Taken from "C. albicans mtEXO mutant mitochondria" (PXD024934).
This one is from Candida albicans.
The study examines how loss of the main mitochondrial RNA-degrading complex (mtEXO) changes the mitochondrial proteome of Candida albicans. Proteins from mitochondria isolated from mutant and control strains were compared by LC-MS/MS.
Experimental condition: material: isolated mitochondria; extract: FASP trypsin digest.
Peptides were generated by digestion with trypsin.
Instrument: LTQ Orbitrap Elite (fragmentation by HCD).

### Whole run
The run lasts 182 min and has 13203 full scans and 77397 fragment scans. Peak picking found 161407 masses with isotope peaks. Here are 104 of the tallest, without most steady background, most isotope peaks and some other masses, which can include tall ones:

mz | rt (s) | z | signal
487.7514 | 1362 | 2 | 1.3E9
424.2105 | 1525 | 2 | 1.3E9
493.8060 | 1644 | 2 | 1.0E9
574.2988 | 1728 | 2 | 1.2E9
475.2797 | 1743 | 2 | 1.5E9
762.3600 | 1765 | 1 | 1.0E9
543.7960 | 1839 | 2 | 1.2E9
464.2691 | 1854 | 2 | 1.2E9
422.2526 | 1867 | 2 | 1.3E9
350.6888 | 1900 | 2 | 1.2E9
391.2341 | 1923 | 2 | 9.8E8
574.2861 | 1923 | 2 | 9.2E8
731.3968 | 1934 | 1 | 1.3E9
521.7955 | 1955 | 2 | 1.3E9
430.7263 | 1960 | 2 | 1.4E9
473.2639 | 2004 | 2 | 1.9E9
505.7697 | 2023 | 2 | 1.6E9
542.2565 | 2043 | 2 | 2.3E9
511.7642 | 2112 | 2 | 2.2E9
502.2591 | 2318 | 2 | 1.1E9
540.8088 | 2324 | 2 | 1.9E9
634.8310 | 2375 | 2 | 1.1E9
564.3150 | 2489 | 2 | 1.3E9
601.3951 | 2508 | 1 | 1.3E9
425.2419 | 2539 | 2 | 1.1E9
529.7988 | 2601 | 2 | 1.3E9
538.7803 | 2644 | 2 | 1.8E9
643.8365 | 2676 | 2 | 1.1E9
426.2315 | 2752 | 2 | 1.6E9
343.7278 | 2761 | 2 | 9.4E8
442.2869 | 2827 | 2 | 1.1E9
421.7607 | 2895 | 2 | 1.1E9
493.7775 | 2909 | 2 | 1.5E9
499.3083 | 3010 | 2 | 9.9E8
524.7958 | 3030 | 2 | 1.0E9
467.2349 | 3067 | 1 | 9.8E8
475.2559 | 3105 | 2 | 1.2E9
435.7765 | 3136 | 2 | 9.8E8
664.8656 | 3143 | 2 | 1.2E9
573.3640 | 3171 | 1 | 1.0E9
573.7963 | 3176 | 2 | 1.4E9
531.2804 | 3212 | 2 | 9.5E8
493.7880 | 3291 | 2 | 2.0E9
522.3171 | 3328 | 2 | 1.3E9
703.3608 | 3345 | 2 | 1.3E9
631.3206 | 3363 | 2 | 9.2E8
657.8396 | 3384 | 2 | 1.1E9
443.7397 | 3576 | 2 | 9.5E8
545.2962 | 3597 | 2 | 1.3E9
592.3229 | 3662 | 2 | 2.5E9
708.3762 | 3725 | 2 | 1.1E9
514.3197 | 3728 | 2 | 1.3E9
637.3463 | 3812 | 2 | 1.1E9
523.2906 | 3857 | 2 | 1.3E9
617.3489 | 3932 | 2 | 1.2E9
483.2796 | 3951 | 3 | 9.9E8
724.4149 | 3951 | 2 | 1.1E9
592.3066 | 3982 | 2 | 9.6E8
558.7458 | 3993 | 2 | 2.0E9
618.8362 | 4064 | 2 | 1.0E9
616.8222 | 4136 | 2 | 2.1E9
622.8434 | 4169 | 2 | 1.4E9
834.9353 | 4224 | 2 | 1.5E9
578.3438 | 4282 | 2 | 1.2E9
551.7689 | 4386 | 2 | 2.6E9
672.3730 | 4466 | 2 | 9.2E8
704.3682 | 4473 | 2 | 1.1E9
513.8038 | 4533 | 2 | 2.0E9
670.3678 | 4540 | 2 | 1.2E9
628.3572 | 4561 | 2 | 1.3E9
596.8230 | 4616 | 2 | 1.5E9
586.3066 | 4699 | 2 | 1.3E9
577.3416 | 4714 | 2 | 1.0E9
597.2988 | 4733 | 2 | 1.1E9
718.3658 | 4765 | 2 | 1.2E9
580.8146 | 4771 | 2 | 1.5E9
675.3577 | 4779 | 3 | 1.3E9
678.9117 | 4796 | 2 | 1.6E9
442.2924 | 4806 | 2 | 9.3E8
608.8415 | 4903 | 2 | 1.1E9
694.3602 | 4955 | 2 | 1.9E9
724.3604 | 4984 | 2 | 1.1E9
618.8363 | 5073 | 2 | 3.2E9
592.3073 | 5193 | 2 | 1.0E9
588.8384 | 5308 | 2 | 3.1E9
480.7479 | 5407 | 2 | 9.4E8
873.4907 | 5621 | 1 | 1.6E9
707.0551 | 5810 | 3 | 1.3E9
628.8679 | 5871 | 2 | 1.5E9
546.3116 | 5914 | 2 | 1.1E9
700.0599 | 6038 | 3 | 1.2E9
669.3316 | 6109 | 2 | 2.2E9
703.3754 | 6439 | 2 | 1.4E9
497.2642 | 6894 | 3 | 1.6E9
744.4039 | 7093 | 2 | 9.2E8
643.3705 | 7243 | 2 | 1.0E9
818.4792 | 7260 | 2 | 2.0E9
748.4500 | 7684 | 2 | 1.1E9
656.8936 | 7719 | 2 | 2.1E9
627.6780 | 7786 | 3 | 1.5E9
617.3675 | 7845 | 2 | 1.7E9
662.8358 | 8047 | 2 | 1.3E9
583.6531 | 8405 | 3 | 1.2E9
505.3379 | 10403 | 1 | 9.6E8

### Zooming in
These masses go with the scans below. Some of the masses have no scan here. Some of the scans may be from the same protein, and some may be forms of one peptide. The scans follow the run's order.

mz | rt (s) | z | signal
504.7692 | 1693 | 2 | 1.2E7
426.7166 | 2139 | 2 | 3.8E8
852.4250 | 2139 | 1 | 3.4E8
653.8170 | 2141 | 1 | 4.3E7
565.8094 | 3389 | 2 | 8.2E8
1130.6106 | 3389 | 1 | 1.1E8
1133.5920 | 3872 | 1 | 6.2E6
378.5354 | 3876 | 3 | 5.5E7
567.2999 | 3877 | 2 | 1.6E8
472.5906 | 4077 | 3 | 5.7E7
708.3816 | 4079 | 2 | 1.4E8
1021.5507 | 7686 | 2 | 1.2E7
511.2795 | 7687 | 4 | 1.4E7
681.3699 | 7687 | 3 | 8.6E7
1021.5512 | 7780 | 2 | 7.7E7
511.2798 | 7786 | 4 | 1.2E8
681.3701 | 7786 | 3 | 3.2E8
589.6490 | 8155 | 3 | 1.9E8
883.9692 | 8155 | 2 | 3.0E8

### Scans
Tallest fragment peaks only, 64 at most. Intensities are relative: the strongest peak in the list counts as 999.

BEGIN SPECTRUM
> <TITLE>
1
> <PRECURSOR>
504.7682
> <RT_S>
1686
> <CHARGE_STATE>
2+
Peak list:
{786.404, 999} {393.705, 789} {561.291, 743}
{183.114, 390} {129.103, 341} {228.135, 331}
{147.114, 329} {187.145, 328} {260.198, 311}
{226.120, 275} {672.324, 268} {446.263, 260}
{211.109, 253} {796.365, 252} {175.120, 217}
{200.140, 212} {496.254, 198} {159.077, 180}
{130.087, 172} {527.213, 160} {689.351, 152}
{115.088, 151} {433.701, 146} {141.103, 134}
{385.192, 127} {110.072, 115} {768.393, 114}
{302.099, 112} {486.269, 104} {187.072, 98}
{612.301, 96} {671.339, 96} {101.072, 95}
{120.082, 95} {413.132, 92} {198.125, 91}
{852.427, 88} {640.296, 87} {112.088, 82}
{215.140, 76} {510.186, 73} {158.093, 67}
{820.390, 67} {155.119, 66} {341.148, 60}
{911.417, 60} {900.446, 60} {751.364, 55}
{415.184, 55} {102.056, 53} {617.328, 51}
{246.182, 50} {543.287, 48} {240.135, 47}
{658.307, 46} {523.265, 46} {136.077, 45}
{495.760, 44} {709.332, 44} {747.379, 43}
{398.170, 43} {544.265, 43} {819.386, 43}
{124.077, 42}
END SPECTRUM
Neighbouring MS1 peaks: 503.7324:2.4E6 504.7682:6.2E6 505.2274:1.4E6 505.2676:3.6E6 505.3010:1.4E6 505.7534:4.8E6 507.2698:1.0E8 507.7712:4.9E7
Peptide: RSLEFNSR (very likely, 90%)
From: Ketol-acid reductoisomerase, mitochondrial (ILV5, A0A1D8PPG7)
Assignments: y1 at 175.12, precursor-17^2+ at 496.25, b4 at 486.27, imm. F at 120.08, y7 at 852.43, imm. R-17 at 112.09, y1-17 at 158.09, imm. E at 102.06, y4 at 523.27, precursor-18^2+ at 495.76, b6 at 747.38

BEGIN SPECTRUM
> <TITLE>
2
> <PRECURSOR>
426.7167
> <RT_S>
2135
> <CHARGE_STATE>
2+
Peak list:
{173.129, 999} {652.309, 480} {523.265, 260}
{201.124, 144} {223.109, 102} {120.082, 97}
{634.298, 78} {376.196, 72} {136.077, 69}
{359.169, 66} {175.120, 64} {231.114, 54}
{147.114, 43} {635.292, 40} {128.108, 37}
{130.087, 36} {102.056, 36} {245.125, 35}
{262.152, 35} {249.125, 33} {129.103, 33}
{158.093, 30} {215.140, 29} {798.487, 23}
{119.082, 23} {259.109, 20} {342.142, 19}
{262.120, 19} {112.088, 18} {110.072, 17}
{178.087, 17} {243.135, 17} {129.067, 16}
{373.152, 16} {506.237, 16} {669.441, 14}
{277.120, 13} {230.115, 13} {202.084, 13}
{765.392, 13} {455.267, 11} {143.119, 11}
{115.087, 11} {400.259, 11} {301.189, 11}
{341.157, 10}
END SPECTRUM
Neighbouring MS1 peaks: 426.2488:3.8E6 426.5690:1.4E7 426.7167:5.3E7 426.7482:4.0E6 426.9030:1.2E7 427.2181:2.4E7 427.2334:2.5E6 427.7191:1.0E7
Peptide: SLEFNSR (very likely, 95%); or TVEFNSR (long shot, 5%)
More than one peptide fits the precursor and some of the fragments.
From: Ketol-acid reductoisomerase, mitochondrial (ILV5, A0A1D8PPG7)
Assignments, taking the likeliest candidate: a2 at 173.13, y5 at 652.31, y4 at 523.27, b2 at 201.12, imm. F at 120.08, y5-18 at 634.30, y3 at 376.20, y3-17 at 359.17, y1 at 175.12, imm. E at 102.06, y2-17 at 245.13, y2 at 262.15, int. EF-28 at 249.13, y1-17 at 158.09, int. LE-28 at 215.14, int. EF-18 at 259.11, int. FN at 262.12, imm. R-17 at 112.09, int. LE at 243.14, y4-17 at 506.24, int. EF at 277.12, int. NS at 202.08, y6 at 765.39

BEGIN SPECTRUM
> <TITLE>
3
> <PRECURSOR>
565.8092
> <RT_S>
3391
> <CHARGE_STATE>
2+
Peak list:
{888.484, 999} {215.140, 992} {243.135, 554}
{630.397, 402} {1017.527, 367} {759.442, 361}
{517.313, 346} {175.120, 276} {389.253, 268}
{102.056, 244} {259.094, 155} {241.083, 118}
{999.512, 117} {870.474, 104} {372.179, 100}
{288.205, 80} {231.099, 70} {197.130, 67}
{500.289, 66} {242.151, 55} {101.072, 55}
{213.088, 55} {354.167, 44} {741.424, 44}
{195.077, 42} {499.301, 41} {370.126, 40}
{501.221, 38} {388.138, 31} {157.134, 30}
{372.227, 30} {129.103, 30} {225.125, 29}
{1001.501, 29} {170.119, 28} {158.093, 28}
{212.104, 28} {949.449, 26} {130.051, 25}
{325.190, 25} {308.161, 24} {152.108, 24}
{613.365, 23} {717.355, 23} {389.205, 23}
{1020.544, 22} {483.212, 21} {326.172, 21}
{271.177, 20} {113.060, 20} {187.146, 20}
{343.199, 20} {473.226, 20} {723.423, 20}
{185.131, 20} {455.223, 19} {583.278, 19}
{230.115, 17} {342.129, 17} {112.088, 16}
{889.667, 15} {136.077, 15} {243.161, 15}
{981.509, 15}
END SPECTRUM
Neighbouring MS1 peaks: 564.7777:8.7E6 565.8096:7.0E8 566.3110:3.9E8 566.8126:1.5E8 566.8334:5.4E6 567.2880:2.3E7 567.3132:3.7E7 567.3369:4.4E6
Peptide: LEEELQTIR (near certain, 99%)
From: Ketol-acid reductoisomerase, mitochondrial (ILV5, A0A1D8PPG7)
Assignments: y7 at 888.48, a2 at 215.14, b2 at 243.14, y5 at 630.40, y8 at 1017.53, y6 at 759.44, y4 at 517.31, y1 at 175.12, y3 at 389.25, imm. E at 102.06, int. EE at 259.09, int. EE-18 at 241.08, y8-18 at 999.51, y7-18 at 870.47, b3 at 372.18, y2 at 288.21, int. EE-28 at 231.10, y4-17 at 500.29, int. LQ at 242.15, imm. Q at 101.07, b3-18 at 354.17, y6-18 at 741.42, y4-18 at 499.30, int. EEE-18 at 370.13, b4 at 501.22, int. EEE at 388.14, y3-17 at 372.23, b2-18 at 225.13, y1-17 at 158.09, int. QT-18 at 212.10, int. LQT-18 at 325.19, y5-17 at 613.37, b4-18 at 483.21, y2-17 at 271.18, int. LQT at 343.20, a4 at 473.23, int. QT at 230.12, imm. R-17 at 112.09

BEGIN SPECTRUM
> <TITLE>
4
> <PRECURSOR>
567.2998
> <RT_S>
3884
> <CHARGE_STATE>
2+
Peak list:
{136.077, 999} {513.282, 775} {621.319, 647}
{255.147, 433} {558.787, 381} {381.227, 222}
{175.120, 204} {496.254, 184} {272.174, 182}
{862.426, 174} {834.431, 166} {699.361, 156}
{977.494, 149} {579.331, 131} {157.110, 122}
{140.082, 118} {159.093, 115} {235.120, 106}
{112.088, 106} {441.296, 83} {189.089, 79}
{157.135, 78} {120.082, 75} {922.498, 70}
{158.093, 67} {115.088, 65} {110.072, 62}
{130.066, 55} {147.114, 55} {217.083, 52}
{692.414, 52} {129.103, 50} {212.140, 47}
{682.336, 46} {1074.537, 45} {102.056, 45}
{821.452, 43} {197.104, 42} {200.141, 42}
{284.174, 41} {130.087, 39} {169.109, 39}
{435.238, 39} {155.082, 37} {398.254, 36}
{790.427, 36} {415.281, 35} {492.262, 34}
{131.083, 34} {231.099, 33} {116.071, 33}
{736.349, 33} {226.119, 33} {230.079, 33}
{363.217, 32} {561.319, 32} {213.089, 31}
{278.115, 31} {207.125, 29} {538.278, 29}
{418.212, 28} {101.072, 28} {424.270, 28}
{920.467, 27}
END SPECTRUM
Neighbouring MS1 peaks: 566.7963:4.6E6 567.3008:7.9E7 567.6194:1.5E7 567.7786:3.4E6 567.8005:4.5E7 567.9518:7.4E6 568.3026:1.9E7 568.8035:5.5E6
Peptide: RGALDWYPR (near certain, 99%)
From: Ketol-acid reductoisomerase, mitochondrial (ILV5, A0A1D8PPG7)
Assignments: imm. Y at 136.08, b5 at 513.28, y4 at 621.32, y2-17 at 255.15, precursor-17^2+ at 558.79, b4-17 at 381.23, y1 at 175.12, b5-17 at 496.25, y2 at 272.17, b7 at 862.43, a7 at 834.43, b6 at 699.36, y8 at 977.49, y1-18 at 157.11, imm. W at 159.09, imm. R-17 at 112.09, y1-17 at 158.09, b6-17 at 682.34, b2-17 at 197.10, y3 at 435.24, b4 at 398.25, y5 at 736.35, y3-17 at 418.21, y7 at 920.47
Probably mixed in: GGYSADNLTEIPTPHK/3 at m/z 567.28, with y1 at 147.11, b3 at 278.12, y2 at 284.17, y5 at 579.33, y6 at 692.41, y7 at 821.45

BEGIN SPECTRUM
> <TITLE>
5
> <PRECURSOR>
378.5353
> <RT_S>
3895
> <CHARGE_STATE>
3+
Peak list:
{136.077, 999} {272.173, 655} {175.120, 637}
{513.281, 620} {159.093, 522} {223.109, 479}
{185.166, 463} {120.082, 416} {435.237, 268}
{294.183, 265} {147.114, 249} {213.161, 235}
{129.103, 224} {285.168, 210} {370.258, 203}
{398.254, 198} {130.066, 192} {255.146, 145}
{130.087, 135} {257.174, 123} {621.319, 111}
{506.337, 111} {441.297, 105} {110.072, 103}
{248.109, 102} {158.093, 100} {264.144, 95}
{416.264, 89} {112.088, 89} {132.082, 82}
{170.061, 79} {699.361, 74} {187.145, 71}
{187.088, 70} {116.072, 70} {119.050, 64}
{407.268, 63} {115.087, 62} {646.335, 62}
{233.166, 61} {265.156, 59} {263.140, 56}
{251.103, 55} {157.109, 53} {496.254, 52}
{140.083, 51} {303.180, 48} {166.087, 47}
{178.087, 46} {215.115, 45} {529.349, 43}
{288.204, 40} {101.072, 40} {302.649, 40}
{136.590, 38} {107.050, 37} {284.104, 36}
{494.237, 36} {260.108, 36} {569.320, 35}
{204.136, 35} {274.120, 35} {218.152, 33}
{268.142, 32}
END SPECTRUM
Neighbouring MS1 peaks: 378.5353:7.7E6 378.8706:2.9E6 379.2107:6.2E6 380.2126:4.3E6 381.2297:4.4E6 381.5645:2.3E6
The same neutral mass as scan 4, in a different charge state and at about the same time. Recurring here: that scan's b4, b5, b6, y1, y2, y3 and y4.
Peptide: RGALDWYPR (near certain, 99%)
From: Ketol-acid reductoisomerase, mitochondrial (ILV5, A0A1D8PPG7)
Assignments: imm. Y at 136.08, y2 at 272.17, y1 at 175.12, b5 at 513.28, imm. W at 159.09, y3 at 435.24, b3 at 285.17, a4 at 370.26, b4 at 398.25, y2-17 at 255.15, a3 at 257.17, y4 at 621.32, y1-17 at 158.09, imm. R-17 at 112.09, b6 at 699.36, y1-18 at 157.11, b5-17 at 496.25, y4-17^2+ at 302.65, y2^2+ at 136.59, b3-17 at 268.14

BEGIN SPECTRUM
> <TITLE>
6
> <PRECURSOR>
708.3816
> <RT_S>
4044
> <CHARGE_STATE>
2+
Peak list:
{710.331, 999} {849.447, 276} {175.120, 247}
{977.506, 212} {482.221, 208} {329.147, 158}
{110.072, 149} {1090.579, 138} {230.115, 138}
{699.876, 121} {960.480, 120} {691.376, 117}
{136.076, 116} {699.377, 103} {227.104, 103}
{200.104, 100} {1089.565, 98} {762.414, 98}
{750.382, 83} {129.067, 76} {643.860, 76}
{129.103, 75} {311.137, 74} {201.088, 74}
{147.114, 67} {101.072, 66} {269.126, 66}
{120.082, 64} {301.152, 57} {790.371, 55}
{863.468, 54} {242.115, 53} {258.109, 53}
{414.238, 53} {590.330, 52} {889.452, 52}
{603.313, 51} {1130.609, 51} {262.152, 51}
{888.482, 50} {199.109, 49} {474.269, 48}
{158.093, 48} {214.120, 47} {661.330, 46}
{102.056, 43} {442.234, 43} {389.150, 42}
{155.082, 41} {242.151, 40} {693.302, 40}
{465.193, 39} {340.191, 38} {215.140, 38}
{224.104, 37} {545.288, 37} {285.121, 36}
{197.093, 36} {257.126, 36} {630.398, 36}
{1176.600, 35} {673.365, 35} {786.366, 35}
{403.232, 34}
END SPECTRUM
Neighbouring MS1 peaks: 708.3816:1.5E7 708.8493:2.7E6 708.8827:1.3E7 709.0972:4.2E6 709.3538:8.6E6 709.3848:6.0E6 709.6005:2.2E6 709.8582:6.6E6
Against scan 3, this peptide measures about 285.14 Da heavier. The peaks in common include scan 3's y1, y5 and y7. Moved by the same mass: that scan's b4 to 786.37 (b6 here).
Peptide: ERLEEELQTIR (near certain, 99%)
From: Ketol-acid reductoisomerase, mitochondrial (ILV5, A0A1D8PPG7)
Assignments: y1 at 175.12, precursor-18^2+ isotope at 699.88, precursor-18^2+ at 699.38, y10^2+ at 643.86, imm. Q at 101.07, b2-17 at 269.13, y9 at 1130.61, y7 at 888.48, y1-17 at 158.09, a1 at 102.06, y5 at 630.40, b6 at 786.37

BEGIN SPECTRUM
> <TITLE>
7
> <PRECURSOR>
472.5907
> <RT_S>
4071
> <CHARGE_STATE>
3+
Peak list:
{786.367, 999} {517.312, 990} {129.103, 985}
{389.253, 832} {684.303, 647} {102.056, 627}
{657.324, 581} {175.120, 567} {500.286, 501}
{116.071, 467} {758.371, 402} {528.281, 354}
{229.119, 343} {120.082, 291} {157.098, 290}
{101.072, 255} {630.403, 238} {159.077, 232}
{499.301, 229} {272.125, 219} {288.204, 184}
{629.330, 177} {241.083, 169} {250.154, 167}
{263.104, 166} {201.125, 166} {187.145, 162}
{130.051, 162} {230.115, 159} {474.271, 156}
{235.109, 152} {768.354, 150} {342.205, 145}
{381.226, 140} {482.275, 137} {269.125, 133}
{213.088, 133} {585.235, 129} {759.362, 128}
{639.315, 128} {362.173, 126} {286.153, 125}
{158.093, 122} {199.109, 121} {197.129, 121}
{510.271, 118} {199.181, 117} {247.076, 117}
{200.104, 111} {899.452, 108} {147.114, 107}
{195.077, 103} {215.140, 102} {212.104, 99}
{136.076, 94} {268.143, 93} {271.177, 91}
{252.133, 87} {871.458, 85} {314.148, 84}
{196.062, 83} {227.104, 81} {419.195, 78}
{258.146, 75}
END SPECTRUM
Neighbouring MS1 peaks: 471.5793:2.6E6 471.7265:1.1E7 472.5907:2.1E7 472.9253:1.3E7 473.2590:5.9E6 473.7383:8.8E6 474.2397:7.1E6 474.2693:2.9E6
Same neutral mass as scan 6, in a different charge state and at about the same time. Shared peaks include that scan's b6, y1 and y5.
Peptide: ERLEEELQTIR (near certain, 99%)
From: Ketol-acid reductoisomerase, mitochondrial (ILV5, A0A1D8PPG7)
Assignments: b6 at 786.37, y4 at 517.31, y3 at 389.25, a1 at 102.06, b5 at 657.32, y1 at 175.12, y4-17 at 500.29, a6 at 758.37, b4 at 528.28, imm. Q at 101.07, y5 at 630.40, y4-18 at 499.30, y2 at 288.20, a5 at 629.33, y4-18^2+ at 250.15, int. TI-28 at 187.15, int. QT at 230.12, b6-18 at 768.35, b3-18 at 381.23, b2-17 at 269.13, b5-18 at 639.32, b2 at 286.15, y1-17 at 158.09, int. TI-18 at 197.13, b4-18 at 510.27, b7 at 899.45, int. TI at 215.14, int. QT-18 at 212.10, b2-18 at 268.14, y2-17 at 271.18, y7-17 at 871.46

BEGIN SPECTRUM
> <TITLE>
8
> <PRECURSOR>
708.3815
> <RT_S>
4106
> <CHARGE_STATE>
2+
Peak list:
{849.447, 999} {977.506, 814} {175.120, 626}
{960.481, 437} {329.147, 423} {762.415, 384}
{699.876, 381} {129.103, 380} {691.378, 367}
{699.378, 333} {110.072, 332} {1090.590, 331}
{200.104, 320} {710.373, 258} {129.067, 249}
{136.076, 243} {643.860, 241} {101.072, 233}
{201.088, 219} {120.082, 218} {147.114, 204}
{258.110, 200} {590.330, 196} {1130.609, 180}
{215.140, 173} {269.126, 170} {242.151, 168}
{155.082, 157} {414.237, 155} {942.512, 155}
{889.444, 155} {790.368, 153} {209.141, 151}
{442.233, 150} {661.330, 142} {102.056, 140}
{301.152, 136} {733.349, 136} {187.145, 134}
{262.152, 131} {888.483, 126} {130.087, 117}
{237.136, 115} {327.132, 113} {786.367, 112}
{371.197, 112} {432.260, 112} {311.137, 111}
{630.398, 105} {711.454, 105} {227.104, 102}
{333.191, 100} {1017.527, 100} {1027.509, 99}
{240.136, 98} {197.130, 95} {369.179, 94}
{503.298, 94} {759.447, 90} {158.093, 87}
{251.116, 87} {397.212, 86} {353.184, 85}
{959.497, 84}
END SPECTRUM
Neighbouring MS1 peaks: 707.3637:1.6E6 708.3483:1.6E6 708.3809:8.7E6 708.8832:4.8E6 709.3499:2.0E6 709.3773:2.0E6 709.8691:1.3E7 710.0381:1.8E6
Same precursor as scan 6. Shared peaks include that scan's b6, y1, y5, y7, y9 and y10^2+.
Peptide: ERLEEELQTIR (near certain, 99%)
From: Ketol-acid reductoisomerase, mitochondrial (ILV5, A0A1D8PPG7)
Assignments: y1 at 175.12, precursor-17^2+ at 699.88, precursor-18^2+ at 699.38, y10^2+ at 643.86, imm. Q at 101.07, y9 at 1130.61, b2-17 at 269.13, a1 at 102.06, y7 at 888.48, b6 at 786.37, int. ELQ at 371.20, y5 at 630.40, y8 at 1017.53, b8 at 1027.51, y6 at 759.45, y1-17 at 158.09, int. ELQ-18 at 353.18

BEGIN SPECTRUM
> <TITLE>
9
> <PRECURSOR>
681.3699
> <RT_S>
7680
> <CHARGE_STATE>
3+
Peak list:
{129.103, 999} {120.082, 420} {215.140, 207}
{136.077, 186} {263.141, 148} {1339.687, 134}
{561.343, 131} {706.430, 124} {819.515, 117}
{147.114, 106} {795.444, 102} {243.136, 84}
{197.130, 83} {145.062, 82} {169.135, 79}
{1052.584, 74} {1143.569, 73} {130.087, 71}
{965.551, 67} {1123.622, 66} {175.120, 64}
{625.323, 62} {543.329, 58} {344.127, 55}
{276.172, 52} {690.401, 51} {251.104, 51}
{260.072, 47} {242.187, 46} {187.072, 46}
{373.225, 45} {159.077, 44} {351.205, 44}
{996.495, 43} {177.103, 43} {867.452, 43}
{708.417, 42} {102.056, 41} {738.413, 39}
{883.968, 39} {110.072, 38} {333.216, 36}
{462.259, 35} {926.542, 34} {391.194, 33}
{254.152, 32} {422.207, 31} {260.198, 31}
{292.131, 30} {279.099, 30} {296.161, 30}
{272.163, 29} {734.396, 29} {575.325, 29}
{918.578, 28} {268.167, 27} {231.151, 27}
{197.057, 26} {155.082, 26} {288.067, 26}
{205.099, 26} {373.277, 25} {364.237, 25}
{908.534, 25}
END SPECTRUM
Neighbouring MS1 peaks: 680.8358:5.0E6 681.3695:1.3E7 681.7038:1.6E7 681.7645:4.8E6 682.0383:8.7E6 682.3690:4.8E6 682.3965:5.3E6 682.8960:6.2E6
Peptide: FKDALKPVFEELYESVK (near certain, 99%)
From: Ketol-acid reductoisomerase, mitochondrial (ILV5, A0A1D8PPG7)
Assignments: y1-18 at 129.10, imm. F at 120.08, imm. Y at 136.08, y11 at 1339.69, y1 at 147.11, y9 at 1143.57, y1-17 at 130.09, y5 at 625.32, b2 at 276.17, y8 at 996.50, y7 at 867.45, imm. E at 102.06, y6 at 738.41, y15^2+ at 883.97, y3 at 333.22, y4 at 462.26, y12^2+ at 734.40, b5 at 575.33

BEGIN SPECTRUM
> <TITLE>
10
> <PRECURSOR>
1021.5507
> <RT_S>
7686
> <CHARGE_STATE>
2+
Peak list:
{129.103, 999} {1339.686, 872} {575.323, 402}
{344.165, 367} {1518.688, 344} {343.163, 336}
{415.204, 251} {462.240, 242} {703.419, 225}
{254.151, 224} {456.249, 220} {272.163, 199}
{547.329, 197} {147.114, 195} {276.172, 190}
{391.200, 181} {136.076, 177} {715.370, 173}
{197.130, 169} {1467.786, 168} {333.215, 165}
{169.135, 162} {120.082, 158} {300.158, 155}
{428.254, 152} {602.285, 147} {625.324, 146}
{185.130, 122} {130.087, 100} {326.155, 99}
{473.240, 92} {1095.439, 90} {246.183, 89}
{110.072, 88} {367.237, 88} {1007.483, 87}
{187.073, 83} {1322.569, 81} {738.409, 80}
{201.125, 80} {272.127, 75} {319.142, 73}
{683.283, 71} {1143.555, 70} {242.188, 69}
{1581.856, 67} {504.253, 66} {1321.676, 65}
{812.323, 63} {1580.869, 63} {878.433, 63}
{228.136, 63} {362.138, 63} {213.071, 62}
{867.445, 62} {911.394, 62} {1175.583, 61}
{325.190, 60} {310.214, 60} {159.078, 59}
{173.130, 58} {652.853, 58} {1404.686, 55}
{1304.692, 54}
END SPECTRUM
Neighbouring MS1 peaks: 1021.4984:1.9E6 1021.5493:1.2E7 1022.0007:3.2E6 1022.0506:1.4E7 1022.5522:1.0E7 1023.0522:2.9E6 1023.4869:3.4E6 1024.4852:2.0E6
The same neutral mass as scan 9, in a different charge state and at about the same time. Recurring here: that scan's b5, y1, y3, y5, y6, y7, y9 and y11.
Peptide: FKDALKPVFEELYESVK (near certain, 99%)
From: Ketol-acid reductoisomerase, mitochondrial (ILV5, A0A1D8PPG7)
Assignments: y1-18 at 129.10, y11 at 1339.69, b5 at 575.32, b4 at 462.24, b6 at 703.42, a5 at 547.33, y1 at 147.11, b2 at 276.17, b3 at 391.20, imm. Y at 136.08, int. PVFEEL at 715.37, y12 at 1467.79, y3 at 333.22, imm. F at 120.08, int. DAL at 300.16, int. KDAL at 428.25, int. PVFEE at 602.29, y5 at 625.32, y1-17 at 130.09, int. PVFE at 473.24, y2 at 246.18, y6 at 738.41, y9 at 1143.56, y11-18 at 1321.68, y13 at 1580.87, y7 at 867.45, b11^2+ at 652.85, b11 at 1304.69

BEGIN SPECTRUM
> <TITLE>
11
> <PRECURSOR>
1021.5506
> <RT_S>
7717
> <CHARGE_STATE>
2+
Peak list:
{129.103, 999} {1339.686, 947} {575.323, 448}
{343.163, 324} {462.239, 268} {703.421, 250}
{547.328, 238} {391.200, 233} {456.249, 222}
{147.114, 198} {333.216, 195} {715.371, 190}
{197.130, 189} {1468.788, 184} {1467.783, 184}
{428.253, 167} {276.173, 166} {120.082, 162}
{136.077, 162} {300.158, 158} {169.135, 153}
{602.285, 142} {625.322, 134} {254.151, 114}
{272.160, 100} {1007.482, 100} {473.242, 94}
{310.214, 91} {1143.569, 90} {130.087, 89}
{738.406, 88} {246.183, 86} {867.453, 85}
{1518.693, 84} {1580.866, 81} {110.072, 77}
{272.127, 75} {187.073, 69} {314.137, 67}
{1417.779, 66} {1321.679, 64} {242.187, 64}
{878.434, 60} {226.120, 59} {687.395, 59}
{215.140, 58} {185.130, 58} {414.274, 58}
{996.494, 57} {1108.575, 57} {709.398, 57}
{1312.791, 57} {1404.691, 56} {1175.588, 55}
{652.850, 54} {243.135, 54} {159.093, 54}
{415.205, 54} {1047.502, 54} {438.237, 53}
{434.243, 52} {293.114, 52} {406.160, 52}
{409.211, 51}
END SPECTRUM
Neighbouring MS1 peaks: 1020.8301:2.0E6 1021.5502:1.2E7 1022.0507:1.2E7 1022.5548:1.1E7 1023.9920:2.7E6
The same precursor as scan 10. Recurring here: that scan's y2, y3, y5, y6, y7, y9, y11 and y12.
Peptide: FKDALKPVFEELYESVK (near certain, 99%)
From: Ketol-acid reductoisomerase, mitochondrial (ILV5, A0A1D8PPG7)
Assignments: y1-18 at 129.10, y11 at 1339.69, b5 at 575.32, b4 at 462.24, b6 at 703.42, a5 at 547.33, b3 at 391.20, y1 at 147.11, y3 at 333.22, int. PVFEEL at 715.37, int. PV at 197.13, y12 isotope at 1468.79, y12 at 1467.78, int. KDAL at 428.25, b2 at 276.17, imm. F at 120.08, imm. Y at 136.08, int. DAL at 300.16, int. PV-28 at 169.14, int. PVFEE at 602.29, y5 at 625.32, int. PVFE at 473.24, y9 at 1143.57, y1-17 at 130.09, y6 at 738.41, y2 at 246.18, y7 at 867.45, int. DA at 187.07, b12 at 1417.78, y11-18 at 1321.68, int. LK at 242.19, int. EL-28 at 215.14, int. AL at 185.13, y8 at 996.49, b12^2+ at 709.40, b11^2+ at 652.85, int. EL at 243.14, a4 at 434.24, int. YE at 293.11, int. FEE at 406.16

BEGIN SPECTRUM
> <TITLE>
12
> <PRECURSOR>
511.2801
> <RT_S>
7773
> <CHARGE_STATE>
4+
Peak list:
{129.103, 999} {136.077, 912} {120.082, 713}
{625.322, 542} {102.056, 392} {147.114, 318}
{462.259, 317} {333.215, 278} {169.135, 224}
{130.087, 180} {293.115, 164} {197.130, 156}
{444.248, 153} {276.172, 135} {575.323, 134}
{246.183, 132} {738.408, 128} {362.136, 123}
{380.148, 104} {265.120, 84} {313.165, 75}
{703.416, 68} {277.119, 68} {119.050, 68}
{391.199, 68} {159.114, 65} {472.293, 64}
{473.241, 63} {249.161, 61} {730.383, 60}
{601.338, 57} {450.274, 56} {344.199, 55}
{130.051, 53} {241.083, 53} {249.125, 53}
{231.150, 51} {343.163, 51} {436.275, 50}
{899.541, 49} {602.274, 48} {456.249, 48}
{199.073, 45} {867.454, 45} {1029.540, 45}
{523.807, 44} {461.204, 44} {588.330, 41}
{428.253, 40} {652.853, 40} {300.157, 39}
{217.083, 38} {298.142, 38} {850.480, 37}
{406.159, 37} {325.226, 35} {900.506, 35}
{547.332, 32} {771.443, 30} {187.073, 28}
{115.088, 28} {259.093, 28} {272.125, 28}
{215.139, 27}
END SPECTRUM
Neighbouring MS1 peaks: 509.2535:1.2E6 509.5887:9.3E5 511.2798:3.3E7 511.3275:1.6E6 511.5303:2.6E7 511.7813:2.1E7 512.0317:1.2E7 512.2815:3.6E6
Same neutral mass as scan 9, at another charge, but 2 min later. Recurring here: scan 9's b2, b5, y1, y3, y4, y5, y6 and y7.
Peptide: FKDALKPVFEELYESVK (near certain, 99%)
From: Ketol-acid reductoisomerase, mitochondrial (ILV5, A0A1D8PPG7)
Assignments: y1-18 at 129.10, imm. Y at 136.08, imm. F at 120.08, y5 at 625.32, imm. E at 102.06, y1 at 147.11, y4 at 462.26, y3 at 333.22, int. PV-28 at 169.14, y1-17 at 130.09, int. YE at 293.12, int. PV at 197.13, y4-18 at 444.25, b2 at 276.17, b5 at 575.32, y2 at 246.18, y6 at 738.41, int. YES-18 at 362.14, int. YES at 380.15, int. YE-28 at 265.12, y5^2+ at 313.17, b6 at 703.42, int. FE at 277.12, b3 at 391.20, int. KPVF at 472.29, int. PVFE at 473.24, b8^2+ at 450.27, int. PVF at 344.20, int. EE-18 at 241.08, int. FE-28 at 249.13, b8 at 899.54, int. ES-18 at 199.07, y7 at 867.45, b9^2+ at 523.81, b10^2+ at 588.33, int. KDAL at 428.25, b11^2+ at 652.85, int. DAL at 300.16, int. ES at 217.08, int. KPV at 325.23, int. DA at 187.07, int. EE at 259.09

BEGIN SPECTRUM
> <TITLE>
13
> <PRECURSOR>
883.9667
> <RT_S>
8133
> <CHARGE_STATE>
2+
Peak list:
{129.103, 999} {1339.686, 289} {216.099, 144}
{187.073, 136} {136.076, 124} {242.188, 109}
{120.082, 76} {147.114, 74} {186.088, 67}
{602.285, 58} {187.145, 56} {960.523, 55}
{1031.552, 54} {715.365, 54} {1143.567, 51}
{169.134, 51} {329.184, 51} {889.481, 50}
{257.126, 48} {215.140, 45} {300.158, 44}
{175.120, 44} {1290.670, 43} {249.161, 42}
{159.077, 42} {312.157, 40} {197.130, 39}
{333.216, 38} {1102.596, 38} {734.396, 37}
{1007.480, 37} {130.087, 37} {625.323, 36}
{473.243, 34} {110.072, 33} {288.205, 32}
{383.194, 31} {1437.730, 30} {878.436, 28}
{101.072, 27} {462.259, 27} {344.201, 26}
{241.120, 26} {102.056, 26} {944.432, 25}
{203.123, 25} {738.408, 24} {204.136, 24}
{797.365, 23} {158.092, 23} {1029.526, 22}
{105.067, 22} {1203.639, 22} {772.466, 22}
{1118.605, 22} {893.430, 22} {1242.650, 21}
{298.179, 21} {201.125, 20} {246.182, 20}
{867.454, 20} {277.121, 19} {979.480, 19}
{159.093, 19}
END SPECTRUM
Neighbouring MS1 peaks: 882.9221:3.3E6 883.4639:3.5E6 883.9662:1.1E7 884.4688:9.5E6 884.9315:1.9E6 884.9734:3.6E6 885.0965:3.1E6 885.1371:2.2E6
Compared with scan 11, this peptide measures about 275.17 Da lighter. The peaks in common include that scan's y1, y2, y3, y5, y6, y7, y9 and y11. Moved by the same mass: scan 11's b4 to 187.07 (b2 here), b5 to 300.16 (b3 here).
Peptide: DALKPVFEELYESVK (near certain, 99%)
From: Ketol-acid reductoisomerase, mitochondrial (ILV5, A0A1D8PPG7)
Assignments: y1-18 at 129.10, y11 at 1339.69, b2 at 187.07, imm. Y at 136.08, imm. F at 120.08, y1 at 147.11, int. PVFEE at 602.29, y9 at 1143.57, b3 at 300.16, a2 at 159.08, y3 at 333.22, y12^2+ at 734.40, y1-17 at 130.09, y5 at 625.32, int. PVFE at 473.24, y4 at 462.26, int. PVF at 344.20, imm. E at 102.06, y6 at 738.41, b9 at 1029.53, y2 at 246.18, y7 at 867.45

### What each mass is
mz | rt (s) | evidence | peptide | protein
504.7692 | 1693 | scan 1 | RSLEFNSR | ILV5
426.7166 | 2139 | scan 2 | SLEFNSR | ILV5
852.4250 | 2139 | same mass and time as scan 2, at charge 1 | SLEFNSR | ILV5
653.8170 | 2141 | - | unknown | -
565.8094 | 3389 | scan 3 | LEEELQTIR | ILV5
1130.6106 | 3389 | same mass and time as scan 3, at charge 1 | LEEELQTIR | ILV5
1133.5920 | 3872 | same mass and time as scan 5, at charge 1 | RGALDWYPR | ILV5
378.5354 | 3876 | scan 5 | RGALDWYPR | ILV5
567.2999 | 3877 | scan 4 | RGALDWYPR | ILV5
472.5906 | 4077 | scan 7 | ERLEEELQTIR | ILV5
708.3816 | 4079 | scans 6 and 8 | ERLEEELQTIR | ILV5
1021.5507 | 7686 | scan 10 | FKDALKPVFEELYESVK | ILV5
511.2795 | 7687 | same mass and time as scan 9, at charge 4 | FKDALKPVFEELYESVK | ILV5
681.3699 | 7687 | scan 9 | FKDALKPVFEELYESVK | ILV5
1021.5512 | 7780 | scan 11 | FKDALKPVFEELYESVK | ILV5
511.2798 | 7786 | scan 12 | FKDALKPVFEELYESVK | ILV5
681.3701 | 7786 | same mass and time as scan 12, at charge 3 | FKDALKPVFEELYESVK | ILV5
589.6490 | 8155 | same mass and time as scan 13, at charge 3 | DALKPVFEELYESVK | ILV5
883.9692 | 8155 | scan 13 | DALKPVFEELYESVK | ILV5

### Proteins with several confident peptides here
- Scans 1, 2, 3, 4, 5, 6, 7, 8, 9, 10, 11, 12 and 13: 7 peptides of Ketol-acid reductoisomerase, mitochondrial (ILV5, A0A1D8PPG7). These scans cover residues 327-352, 359-366 and 371-381 of its 400 residues.